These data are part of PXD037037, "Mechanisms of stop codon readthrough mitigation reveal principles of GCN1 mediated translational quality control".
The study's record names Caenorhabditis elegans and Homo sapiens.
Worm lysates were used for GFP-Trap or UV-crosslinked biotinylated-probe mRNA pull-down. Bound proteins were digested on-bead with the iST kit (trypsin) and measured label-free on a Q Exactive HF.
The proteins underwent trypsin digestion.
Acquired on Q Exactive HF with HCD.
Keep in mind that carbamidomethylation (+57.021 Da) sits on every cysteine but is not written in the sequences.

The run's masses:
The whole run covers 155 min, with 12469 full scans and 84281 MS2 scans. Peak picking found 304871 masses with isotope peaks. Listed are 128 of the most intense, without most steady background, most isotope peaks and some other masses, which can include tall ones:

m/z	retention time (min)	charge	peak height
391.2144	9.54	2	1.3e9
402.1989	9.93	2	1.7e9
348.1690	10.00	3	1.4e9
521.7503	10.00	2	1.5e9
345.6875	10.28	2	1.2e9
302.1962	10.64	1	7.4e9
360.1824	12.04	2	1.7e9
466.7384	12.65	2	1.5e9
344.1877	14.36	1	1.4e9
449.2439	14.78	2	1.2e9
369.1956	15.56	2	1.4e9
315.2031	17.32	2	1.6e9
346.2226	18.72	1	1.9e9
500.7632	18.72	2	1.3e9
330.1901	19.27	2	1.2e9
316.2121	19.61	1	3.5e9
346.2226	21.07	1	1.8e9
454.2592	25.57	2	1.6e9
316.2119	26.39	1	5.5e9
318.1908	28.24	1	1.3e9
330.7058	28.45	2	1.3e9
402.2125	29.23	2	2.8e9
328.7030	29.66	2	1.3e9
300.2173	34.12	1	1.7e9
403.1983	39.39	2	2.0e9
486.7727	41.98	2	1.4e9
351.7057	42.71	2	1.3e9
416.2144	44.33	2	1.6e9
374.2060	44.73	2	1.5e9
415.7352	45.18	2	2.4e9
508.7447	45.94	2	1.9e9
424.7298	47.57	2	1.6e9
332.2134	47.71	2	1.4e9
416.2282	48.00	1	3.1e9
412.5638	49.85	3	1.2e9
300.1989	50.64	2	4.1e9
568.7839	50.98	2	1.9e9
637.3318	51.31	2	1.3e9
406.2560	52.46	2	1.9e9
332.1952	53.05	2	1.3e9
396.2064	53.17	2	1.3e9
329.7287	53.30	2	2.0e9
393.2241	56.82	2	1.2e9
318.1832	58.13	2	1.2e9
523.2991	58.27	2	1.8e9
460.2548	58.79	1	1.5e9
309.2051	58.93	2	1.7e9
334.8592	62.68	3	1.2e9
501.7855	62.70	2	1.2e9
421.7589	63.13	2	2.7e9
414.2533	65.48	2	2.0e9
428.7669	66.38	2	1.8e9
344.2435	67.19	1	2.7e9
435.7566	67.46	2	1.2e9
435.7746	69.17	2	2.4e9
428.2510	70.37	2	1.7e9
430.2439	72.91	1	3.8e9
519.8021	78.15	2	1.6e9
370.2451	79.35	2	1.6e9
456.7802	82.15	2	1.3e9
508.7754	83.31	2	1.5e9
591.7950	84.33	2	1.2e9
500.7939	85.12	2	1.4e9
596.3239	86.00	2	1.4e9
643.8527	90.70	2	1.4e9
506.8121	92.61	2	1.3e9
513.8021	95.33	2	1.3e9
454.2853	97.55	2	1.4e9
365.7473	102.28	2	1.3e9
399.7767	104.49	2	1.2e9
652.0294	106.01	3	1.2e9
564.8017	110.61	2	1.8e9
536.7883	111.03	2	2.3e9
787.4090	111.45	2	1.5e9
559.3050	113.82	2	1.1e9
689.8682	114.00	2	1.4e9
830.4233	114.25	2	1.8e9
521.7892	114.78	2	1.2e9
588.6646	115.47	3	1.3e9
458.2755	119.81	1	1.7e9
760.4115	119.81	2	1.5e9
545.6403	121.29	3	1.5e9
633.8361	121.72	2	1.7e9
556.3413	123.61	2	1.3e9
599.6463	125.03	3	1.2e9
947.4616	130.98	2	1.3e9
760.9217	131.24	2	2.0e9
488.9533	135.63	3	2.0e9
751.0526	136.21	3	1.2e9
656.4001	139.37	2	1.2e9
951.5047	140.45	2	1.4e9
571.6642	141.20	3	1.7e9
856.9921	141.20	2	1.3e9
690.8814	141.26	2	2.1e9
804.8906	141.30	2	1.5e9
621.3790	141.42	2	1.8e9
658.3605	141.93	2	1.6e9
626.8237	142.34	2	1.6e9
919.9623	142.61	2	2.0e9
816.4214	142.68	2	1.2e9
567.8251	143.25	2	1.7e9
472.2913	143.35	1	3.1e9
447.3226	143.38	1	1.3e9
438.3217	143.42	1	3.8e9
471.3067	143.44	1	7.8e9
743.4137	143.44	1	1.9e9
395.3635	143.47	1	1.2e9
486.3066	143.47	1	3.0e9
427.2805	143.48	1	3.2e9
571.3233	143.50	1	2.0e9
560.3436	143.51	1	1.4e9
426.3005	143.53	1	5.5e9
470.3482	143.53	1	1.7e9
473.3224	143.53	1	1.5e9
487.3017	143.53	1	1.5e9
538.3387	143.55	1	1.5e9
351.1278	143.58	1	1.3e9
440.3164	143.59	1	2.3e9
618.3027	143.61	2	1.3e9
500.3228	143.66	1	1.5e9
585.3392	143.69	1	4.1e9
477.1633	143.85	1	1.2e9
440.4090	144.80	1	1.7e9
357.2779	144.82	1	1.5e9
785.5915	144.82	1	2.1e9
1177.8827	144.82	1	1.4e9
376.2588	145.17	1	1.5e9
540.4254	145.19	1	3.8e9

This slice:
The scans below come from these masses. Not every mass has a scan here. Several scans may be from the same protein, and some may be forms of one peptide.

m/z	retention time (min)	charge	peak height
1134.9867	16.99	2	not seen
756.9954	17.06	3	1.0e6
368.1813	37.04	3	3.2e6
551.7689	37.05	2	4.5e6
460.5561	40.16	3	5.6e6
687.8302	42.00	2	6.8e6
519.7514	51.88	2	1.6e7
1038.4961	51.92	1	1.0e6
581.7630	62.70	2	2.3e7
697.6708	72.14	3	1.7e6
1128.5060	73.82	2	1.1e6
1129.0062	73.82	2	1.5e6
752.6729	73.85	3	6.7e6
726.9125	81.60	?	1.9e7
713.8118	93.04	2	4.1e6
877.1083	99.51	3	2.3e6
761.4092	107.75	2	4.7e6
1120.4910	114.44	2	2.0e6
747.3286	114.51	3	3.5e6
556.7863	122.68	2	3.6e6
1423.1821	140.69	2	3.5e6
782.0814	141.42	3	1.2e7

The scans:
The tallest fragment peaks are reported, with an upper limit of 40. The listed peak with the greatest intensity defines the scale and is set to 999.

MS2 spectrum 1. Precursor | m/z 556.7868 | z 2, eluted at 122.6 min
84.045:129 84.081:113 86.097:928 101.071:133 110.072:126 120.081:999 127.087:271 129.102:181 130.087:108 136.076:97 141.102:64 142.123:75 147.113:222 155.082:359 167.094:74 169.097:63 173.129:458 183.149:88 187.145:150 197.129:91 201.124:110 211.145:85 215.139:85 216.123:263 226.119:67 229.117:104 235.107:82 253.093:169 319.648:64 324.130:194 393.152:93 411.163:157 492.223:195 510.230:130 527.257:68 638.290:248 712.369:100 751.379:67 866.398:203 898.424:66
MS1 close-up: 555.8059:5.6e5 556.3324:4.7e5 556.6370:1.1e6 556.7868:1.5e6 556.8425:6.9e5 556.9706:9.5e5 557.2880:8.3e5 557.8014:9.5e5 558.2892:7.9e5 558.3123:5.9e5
Assignments: 147.113 -> y1, 898.424 -> y7, 215.139 -> b2, 129.102 -> y1-H2O, 130.087 -> y1-NH3, 197.129 -> b2-H2O, 187.145 -> a2, 84.081 -> immonium K-NH3, 86.097 -> immonium L/I, 120.081 -> immonium F
Peptide candidates: {"ITNFDDFLK": "strong, 90%"}
Protein: Ankyrin repeat-containing protein F37A4.4 (F37A4.4, P41882)

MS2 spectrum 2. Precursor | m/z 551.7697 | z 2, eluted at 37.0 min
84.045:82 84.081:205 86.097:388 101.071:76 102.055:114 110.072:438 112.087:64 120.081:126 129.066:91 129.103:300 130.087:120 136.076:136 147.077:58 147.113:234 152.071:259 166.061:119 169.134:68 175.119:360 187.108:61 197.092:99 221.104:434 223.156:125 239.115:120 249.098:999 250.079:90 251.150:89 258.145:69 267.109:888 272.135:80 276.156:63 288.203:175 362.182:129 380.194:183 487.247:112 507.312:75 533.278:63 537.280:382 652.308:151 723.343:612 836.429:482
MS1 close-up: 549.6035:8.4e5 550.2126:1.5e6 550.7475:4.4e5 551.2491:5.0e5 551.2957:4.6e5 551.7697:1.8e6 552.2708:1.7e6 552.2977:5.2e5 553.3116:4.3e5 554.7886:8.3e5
Assignments: 175.119 -> y1, 537.280 -> y4, 652.308 -> y5, 723.343 -> y6, 836.429 -> y7, 487.247 -> y8^2+, 267.109 -> b2, 380.194 -> b3, 272.135 -> y2-NH3, 249.098 -> b2-H2O, 362.182 -> b3-H2O, 102.055 -> a1, 239.115 -> a2, 223.156 -> internal HI-CO, 251.150 -> internal HI, 84.045 -> immonium E-H2O, 86.097 -> immonium L/I, 110.072 -> immonium H, 112.087 -> immonium R-NH3, 120.081 -> immonium F
Peptide candidates: {"EHIADTFNR": "very strong, 99%"}
Protein: Kynurenine 3-monooxygenase (kmo-1, Q21795)

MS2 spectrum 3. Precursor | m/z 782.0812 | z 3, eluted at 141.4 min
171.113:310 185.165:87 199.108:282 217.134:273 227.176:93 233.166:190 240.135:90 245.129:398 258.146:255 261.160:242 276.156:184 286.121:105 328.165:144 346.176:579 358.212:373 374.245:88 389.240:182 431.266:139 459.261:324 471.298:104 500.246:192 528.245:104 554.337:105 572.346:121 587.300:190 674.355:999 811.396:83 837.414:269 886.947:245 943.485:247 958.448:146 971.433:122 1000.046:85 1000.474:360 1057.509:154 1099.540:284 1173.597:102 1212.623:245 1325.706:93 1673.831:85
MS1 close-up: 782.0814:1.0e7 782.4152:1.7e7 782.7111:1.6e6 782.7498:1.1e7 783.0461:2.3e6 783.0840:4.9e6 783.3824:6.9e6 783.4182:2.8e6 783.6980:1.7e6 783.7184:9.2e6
Assignments: 276.156 -> y2, 389.240 -> y3, 674.355 -> y6, 1173.597 -> y10, 587.300 -> y10^2+, 1673.831 -> y15, 837.414 -> y15^2+, 886.947 -> y16^2+, 943.485 -> y17^2+, 199.108 -> b2, 346.176 -> b3, 459.261 -> b4, 572.346 -> b5, 258.146 -> y2-H2O, 328.165 -> b3-H2O, 554.337 -> b5-H2O, 171.113 -> a2, 431.266 -> a4, 217.134 -> internal PF-CO, 227.176 -> internal LL, 233.166 -> internal FL-CO, 245.129 -> internal PF, 261.160 -> internal FL, 286.121 -> internal PGM, 358.212 -> internal PFL, 374.245 -> internal FLL, 471.298 -> internal PFLL, 500.246 -> internal DLRD
Peptide candidates: {"TPFLLVGTQVDLRDDPGMLEK": "very strong, 99%"}
Protein: Cell division control protein 42 homolog (cdc-42, Q05062)

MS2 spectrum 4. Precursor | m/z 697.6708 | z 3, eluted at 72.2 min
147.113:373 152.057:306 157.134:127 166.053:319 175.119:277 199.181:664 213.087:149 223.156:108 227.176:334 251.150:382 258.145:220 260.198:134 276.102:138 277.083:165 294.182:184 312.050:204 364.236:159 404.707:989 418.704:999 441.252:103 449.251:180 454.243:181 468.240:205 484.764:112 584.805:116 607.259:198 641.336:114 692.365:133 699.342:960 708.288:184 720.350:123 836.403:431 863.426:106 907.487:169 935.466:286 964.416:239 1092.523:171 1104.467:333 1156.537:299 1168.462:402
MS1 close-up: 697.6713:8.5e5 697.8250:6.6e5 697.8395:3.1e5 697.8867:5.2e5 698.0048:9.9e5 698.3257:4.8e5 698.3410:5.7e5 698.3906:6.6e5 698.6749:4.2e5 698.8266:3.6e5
Assignments: 166.053 -> y1, 708.288 -> y6, 1156.537 -> y10, 699.342 -> b6, 836.403 -> b7, 418.704 -> b7^2+, 935.466 -> b8, 468.240 -> b8^2+, 692.365 -> b12^2+, 276.102 -> y2-H2O, 277.083 -> y2-NH3, 449.251 -> internal PTLH
Peptide candidates: {"DDRIAQHVPTLHPTSEQM(ox)": "strong, 90%"}
Protein: Small COPII coat GTPase SAR1 (sar-1, Q23445)

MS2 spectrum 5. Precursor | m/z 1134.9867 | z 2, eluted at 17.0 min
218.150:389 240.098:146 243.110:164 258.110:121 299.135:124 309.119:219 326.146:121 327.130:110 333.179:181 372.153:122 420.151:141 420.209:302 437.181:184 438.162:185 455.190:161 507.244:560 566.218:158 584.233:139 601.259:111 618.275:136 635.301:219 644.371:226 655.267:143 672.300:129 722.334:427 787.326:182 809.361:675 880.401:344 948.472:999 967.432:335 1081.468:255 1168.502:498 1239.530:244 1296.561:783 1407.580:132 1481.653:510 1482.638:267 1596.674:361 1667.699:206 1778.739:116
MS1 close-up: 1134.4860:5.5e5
Assignments: 218.150 -> y2, 333.179 -> y3, 420.209 -> y4, 507.244 -> y5, 635.301 -> y6, 722.334 -> y7, 809.361 -> y8, 880.401 -> y9, 967.432 -> y10, 1081.468 -> y11, 1168.502 -> y12, 1239.530 -> y13, 1296.561 -> y14, 1481.653 -> y16, 1596.674 -> y17, 1667.699 -> y18, 243.110 -> b3, 601.259 -> b6, 672.300 -> b7, 787.326 -> b8, 618.275 -> y6-NH3, 1407.580 -> y15-NH3, 1778.739 -> y19-NH3, 326.146 -> b4-H2O, 327.130 -> b4-NH3, 455.190 -> b5-H2O, 584.233 -> b6-NH3, 655.267 -> b7-NH3, 240.098 -> internal EQ-H2O, 258.110 -> internal EQ, 372.153 -> internal QADG
Peptide candidates: {"ANGTEQADGQGASNSASSQSSDAK with an M+1 precursor": "very strong, 99%"}
Protein: Casein kinase II subunit alpha (kin-3, P18334)

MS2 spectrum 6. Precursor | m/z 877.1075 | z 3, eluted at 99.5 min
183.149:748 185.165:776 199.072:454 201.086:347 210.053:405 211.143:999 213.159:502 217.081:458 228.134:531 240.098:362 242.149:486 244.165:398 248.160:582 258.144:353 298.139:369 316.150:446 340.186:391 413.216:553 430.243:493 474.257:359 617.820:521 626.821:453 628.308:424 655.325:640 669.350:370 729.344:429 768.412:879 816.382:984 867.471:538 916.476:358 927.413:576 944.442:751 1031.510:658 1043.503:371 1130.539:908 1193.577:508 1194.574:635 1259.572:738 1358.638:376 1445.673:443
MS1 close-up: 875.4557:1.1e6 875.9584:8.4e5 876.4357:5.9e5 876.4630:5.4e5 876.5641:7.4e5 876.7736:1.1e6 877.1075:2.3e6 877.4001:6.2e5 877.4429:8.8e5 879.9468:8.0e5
Assignments: 413.216 -> y3, 628.308 -> y5, 729.344 -> y6, 816.382 -> y7, 944.442 -> y8, 1043.503 -> y9, 1130.539 -> y10, 1259.572 -> y11, 1358.638 -> y12, 1445.673 -> y13, 211.143 -> b2, 669.350 -> b6, 768.412 -> b7, 867.471 -> b8, 258.144 -> y2-H2O, 927.413 -> y8-NH3, 183.149 -> a2, 199.072 -> internal ES-H2O, 217.081 -> internal ES, 228.134 -> internal VQ, 298.139 -> internal SEV-H2O, 316.150 -> internal SEV, 340.186 -> internal PIE, 655.325 -> internal PIESEV
Peptide candidates: {"IPIESEVVQSTSVESVQSTSQHEK with an M+1 precursor": "very strong, 99%"}
Protein: HoloCentric chromosome binding Protein (hcp-2, Q22257)

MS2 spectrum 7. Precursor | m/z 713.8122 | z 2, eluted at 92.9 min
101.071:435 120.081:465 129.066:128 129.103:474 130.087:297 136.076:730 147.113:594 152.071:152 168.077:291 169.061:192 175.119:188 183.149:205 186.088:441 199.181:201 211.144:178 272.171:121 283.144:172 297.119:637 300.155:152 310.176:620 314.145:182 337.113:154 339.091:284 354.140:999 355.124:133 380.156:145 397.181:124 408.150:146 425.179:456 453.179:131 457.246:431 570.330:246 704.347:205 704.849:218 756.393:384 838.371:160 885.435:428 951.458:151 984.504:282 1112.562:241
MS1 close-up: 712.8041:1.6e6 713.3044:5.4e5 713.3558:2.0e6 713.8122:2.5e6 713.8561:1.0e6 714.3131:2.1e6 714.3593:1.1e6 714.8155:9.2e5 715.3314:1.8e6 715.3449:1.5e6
Assignments: none made
Peptide candidates: not identified

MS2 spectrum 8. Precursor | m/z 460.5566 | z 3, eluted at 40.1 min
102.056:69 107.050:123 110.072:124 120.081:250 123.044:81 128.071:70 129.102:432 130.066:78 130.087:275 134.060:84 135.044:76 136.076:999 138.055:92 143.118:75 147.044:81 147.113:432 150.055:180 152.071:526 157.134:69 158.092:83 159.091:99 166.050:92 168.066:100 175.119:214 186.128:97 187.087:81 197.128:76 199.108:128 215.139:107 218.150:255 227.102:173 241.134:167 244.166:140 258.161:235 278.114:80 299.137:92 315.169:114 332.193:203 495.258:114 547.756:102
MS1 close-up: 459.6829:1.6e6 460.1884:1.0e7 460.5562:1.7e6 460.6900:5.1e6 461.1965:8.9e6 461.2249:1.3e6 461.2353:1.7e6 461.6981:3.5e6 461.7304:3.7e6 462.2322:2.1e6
Assignments: 147.113 -> y1, 547.756 -> y9^2+, 129.102 -> y1-H2O, 130.087 -> y1-NH3, 258.161 -> a2, 102.056 -> immonium E, 110.072 -> immonium H, 159.091 -> immonium W
Peptide candidates: {"WVPEISHHCSK": "weak, 60%"}
Protein: Cell division control protein 42 homolog (cdc-42, Q05062), if the peptide is right

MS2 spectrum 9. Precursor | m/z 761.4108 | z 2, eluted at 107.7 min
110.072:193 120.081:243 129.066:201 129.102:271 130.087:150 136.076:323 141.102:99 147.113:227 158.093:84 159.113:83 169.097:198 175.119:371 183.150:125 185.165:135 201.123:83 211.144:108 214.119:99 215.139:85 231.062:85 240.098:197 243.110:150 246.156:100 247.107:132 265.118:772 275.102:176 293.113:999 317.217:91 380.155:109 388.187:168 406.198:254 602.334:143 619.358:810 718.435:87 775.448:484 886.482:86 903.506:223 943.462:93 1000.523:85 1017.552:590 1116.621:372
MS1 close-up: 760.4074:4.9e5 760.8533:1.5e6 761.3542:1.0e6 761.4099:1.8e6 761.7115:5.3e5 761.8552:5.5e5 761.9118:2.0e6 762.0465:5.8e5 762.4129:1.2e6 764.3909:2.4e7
Assignments: 175.119 -> y1, 246.156 -> y2, 619.358 -> y5, 775.448 -> y7, 903.506 -> y8, 1017.552 -> y9, 1116.621 -> y10, 293.113 -> b2, 406.198 -> b3, 158.093 -> y1-NH3, 602.334 -> y5-NH3, 886.482 -> y8-NH3, 275.102 -> b2-H2O, 388.187 -> b3-H2O, 265.118 -> a2, 183.150 -> internal PL-CO, 211.144 -> internal PL, 214.119 -> internal VN, 243.110 -> internal NQ, 136.076 -> immonium Y
Peptide candidates: {"EYIVNQGVPLYAR": "very strong, 99%"}
Protein: Kynurenine 3-monooxygenase (kmo-1, Q21795)

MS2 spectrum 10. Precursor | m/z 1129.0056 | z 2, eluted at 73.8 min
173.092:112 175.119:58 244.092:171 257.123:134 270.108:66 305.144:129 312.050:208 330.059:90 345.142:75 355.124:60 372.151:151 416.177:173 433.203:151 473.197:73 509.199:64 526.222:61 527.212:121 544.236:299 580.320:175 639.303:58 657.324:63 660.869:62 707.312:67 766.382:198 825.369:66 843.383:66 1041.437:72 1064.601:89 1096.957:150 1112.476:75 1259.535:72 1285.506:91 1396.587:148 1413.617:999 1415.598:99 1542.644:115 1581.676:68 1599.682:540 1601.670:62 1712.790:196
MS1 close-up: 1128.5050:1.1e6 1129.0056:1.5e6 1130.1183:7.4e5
Assignments: 580.320 -> y4, 766.382 -> y6, 1041.437 -> y8, 1112.476 -> y9, 1259.535 -> y10, 1413.617 -> y12, 707.312 -> y12^2+, 1542.644 -> y13, 1599.682 -> y14, 173.092 -> b2, 416.177 -> b4, 544.236 -> b5, 657.324 -> b6, 843.383 -> b8, 1396.587 -> y12-NH3, 1581.676 -> y14-H2O, 270.108 -> b3-H2O, 526.222 -> b5-H2O, 527.212 -> b5-NH3, 639.303 -> b6-H2O, 825.369 -> b8-H2O, 244.092 -> internal DQ, 257.123 -> internal QQ, 345.142 -> internal TDQ, 372.151 -> internal DQQ, 473.197 -> internal TDQQ
Peptide candidates: {"ATDQQIGEPGFACDADRYNK with an M+1 precursor": "very strong, 99%"}
Protein: SCP domain-containing protein (CELE_Y43F8C.5, Q9XWP2)

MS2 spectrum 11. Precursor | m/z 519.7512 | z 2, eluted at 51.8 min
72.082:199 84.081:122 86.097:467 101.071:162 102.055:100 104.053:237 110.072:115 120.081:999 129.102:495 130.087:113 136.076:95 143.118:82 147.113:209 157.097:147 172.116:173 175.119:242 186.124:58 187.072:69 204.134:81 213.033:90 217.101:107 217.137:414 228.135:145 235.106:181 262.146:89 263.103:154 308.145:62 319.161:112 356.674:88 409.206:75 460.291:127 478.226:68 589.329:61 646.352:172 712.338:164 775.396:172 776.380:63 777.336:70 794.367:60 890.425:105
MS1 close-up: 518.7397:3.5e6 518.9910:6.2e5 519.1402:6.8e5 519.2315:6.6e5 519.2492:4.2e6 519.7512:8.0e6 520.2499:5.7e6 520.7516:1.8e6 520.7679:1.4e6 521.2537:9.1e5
Assignments: 175.119 -> y1, 460.291 -> y4, 589.329 -> y5, 646.352 -> y6, 775.396 -> y7, 890.425 -> y8, 263.103 -> b2, 235.106 -> a2, 86.097 -> immonium L/I, 102.055 -> immonium E, 120.081 -> immonium F
Peptide candidates: {"FDEGEATLR with an M+1 precursor": "strong, 90%"}

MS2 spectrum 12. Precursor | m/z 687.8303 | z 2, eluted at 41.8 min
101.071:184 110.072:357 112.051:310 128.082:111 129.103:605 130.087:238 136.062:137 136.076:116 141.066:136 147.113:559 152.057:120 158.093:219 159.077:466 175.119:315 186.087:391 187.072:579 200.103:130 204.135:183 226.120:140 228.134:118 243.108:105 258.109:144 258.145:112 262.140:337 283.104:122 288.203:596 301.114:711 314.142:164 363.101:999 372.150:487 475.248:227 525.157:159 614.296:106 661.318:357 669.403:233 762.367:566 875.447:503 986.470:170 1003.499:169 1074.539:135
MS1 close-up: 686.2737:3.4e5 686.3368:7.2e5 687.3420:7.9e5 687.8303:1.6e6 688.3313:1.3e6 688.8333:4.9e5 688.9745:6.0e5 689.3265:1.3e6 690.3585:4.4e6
Assignments: 147.113 -> y1, 262.140 -> y2, 475.248 -> y4, 661.318 -> y6, 762.367 -> y7, 875.447 -> y8, 1003.499 -> y9, 1074.539 -> y10, 187.072 -> b2, 301.114 -> b3, 372.150 -> b4, 129.103 -> y1-H2O, 130.087 -> y1-NH3, 986.470 -> y9-NH3, 283.104 -> b3-H2O, 159.077 -> a2, 158.093 -> internal AN-CO, 186.087 -> internal AN, 200.103 -> internal AQ, 101.071 -> immonium Q
Peptide candidates: {"DANAQLTGENVDK": "very strong, 99%"}
Protein: Alanine--tRNA ligase, cytoplasmic (aars-2, O01541)

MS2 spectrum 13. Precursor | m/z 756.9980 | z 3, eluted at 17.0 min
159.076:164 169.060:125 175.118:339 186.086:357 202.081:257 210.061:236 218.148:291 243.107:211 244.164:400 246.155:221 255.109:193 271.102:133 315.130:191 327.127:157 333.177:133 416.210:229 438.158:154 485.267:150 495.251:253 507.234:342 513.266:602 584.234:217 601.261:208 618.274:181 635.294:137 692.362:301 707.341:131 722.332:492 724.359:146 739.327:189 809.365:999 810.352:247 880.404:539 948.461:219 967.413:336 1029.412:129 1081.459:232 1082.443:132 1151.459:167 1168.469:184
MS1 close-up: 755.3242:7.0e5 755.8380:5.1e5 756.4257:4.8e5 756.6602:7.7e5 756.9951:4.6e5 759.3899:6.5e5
Assignments: 218.148 -> y2, 333.177 -> y3, 507.234 -> y5, 635.294 -> y6, 722.332 -> y7, 809.365 -> y8, 880.404 -> y9, 967.413 -> y10, 1081.459 -> y11, 186.086 -> b2, 243.107 -> b3, 601.261 -> b6, 1029.412 -> b11, 618.274 -> y6-NH3, 1151.459 -> y12-NH3, 169.060 -> b2-NH3, 327.127 -> b4-NH3, 584.234 -> b6-NH3, 1082.443 -> b12-H2O, 159.076 -> internal GT, 202.081 -> internal SN, 315.130 -> internal QAD
Peptide candidates: {"ANGTEQADGQGASNSASSQSSDAK with an M+1 precursor": "very strong, 98%"}
Protein: Casein kinase II subunit alpha (kin-3, P18334)

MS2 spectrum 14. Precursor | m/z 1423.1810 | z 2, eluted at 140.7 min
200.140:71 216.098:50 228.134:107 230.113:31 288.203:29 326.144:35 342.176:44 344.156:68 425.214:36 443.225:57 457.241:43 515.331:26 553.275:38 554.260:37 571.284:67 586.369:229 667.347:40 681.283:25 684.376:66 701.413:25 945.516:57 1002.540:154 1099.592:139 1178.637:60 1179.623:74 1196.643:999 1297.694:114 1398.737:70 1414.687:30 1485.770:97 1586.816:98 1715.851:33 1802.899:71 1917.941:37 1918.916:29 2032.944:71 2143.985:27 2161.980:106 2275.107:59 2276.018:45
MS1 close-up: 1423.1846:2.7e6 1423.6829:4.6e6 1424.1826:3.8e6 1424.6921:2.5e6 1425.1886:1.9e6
Assignments: 288.203 -> y2, 515.331 -> y4, 586.369 -> y5, 945.516 -> y8, 1002.540 -> y9, 1099.592 -> y10, 1196.643 -> y11, 1297.694 -> y12, 1398.737 -> y13, 1485.770 -> y14, 1586.816 -> y15, 1715.851 -> y16, 1802.899 -> y17, 2032.944 -> y19, 2161.980 -> y20, 228.134 -> b2, 342.176 -> b3, 443.225 -> b4, 571.284 -> b5, 684.376 -> b6, 1178.637 -> y11-H2O, 1179.623 -> y11-NH3, 2143.985 -> y20-H2O, 425.214 -> b4-H2O, 553.275 -> b5-H2O, 554.260 -> b5-NH3, 667.347 -> b6-NH3, 200.140 -> a2, 216.098 -> internal NT, 230.113 -> internal TQ, 326.144 -> internal NTQ-H2O, 344.156 -> internal NTQ, 457.241 -> internal INTQ
Peptide candidates: {"NINTQIEDDSETSTTPPGPFDANLLR": "very strong, 99%"}
Protein: Importin subunit alpha-3 (ima-3, Q19969)

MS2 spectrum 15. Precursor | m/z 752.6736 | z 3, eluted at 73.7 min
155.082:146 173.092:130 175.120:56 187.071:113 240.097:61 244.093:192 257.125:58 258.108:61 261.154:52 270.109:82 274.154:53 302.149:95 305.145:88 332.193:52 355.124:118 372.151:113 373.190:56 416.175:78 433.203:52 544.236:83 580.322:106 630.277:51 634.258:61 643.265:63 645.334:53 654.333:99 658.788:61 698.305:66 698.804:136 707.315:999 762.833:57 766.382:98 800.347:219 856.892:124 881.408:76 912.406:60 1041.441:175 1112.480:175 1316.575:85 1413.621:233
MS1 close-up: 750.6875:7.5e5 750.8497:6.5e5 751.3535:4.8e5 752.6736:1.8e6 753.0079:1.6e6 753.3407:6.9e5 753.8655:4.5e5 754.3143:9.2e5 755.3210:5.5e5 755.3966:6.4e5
Assignments: 261.154 -> y2, 580.322 -> y4, 766.382 -> y6, 881.408 -> y7, 1041.441 -> y8, 1112.480 -> y9, 630.277 -> y10^2+, 1316.575 -> y11, 658.788 -> y11^2+, 1413.621 -> y12, 707.315 -> y12^2+, 800.347 -> y14^2+, 856.892 -> y15^2+, 173.092 -> b2, 416.175 -> b4, 544.236 -> b5, 698.305 -> y12-H2O^2+, 698.804 -> y12-NH3^2+, 762.833 -> y13-H2O^2+, 912.406 -> y16-NH3^2+, 155.082 -> b2-H2O, 270.109 -> b3-H2O, 187.071 -> internal GE, 244.093 -> internal DQ, 257.125 -> internal QQ, 302.149 -> internal PGF, 372.151 -> internal DQQ, 373.190 -> internal PGFA
Peptide candidates: {"ATDQQIGEPGFACDADRYNK": "very strong, 99%"}
Protein: SCP domain-containing protein (CELE_Y43F8C.5, Q9XWP2)

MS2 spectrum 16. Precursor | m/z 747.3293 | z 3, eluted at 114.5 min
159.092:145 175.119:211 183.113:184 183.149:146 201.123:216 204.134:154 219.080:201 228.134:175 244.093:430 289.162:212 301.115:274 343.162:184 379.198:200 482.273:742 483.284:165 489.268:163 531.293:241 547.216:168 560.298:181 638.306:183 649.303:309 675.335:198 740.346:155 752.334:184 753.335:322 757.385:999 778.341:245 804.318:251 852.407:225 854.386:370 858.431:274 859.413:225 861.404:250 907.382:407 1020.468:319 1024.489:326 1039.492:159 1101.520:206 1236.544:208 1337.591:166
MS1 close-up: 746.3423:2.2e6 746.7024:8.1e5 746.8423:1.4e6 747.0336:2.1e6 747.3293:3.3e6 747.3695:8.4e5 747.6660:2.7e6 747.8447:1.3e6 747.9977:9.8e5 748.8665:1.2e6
Assignments: 489.268 -> y5, 649.303 -> y6, 778.341 -> y7, 907.382 -> y8, 1020.468 -> y9, 1236.544 -> y11, 1337.591 -> y12, 219.080 -> b2, 547.216 -> b6, 804.318 -> b8, 228.134 -> internal GGL, 343.162 -> internal GGLD
Peptide candidates: {"M(ox)AGEAAEQVTSEIEECGGLDK": "very strong, 99%"}
Protein: Importin subunit alpha-3 (ima-3, Q19969)

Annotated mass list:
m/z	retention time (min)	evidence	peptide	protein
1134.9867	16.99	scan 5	ANGTEQADGQGASNSASSQSSDAK with an M+1 precursor	kin-3
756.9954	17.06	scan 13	ANGTEQADGQGASNSASSQSSDAK with an M+1 precursor	kin-3
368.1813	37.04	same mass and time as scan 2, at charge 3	EHIADTFNR	kmo-1
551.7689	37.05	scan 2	EHIADTFNR	kmo-1
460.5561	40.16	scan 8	WVPEISHHCSK (uncertain)	cdc-42, if the peptide is right
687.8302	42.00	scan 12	DANAQLTGENVDK	aars-2
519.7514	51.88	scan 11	FDEGEATLR with an M+1 precursor	-
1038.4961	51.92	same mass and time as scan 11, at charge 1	FDEGEATLR with an M+1 precursor	-
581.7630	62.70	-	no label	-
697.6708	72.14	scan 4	DDRIAQHVPTLHPTSEQM(ox)	sar-1
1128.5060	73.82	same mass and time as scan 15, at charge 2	ATDQQIGEPGFACDADRYNK	SCP domain-containing protein (Q9XWP2)
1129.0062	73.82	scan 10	ATDQQIGEPGFACDADRYNK with an M+1 precursor	SCP domain-containing protein (Q9XWP2)
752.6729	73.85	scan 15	ATDQQIGEPGFACDADRYNK	SCP domain-containing protein (Q9XWP2)
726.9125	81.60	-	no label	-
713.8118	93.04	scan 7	no label	-
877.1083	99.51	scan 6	IPIESEVVQSTSVESVQSTSQHEK with an M+1 precursor	hcp-2
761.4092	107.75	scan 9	EYIVNQGVPLYAR	kmo-1
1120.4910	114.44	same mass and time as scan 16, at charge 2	M(ox)AGEAAEQVTSEIEECGGLDK	ima-3
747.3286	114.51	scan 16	M(ox)AGEAAEQVTSEIEECGGLDK	ima-3
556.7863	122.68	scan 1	ITNFDDFLK	F37A4.4
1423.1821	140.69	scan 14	NINTQIEDDSETSTTPPGPFDANLLR	ima-3
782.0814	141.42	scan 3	TPFLLVGTQVDLRDDPGMLEK	cdc-42

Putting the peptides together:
- Scans 2 and 9: 2 peptides of Kynurenine 3-monooxygenase (kmo-1, Q21795). These scans cover residues 66-78 and 282-290 of its 461 residues.
- Scans 14 and 16: 2 peptides of Importin subunit alpha-3 (ima-3, Q19969). These scans cover residues 43-68 and 434-454 of its 514 residues.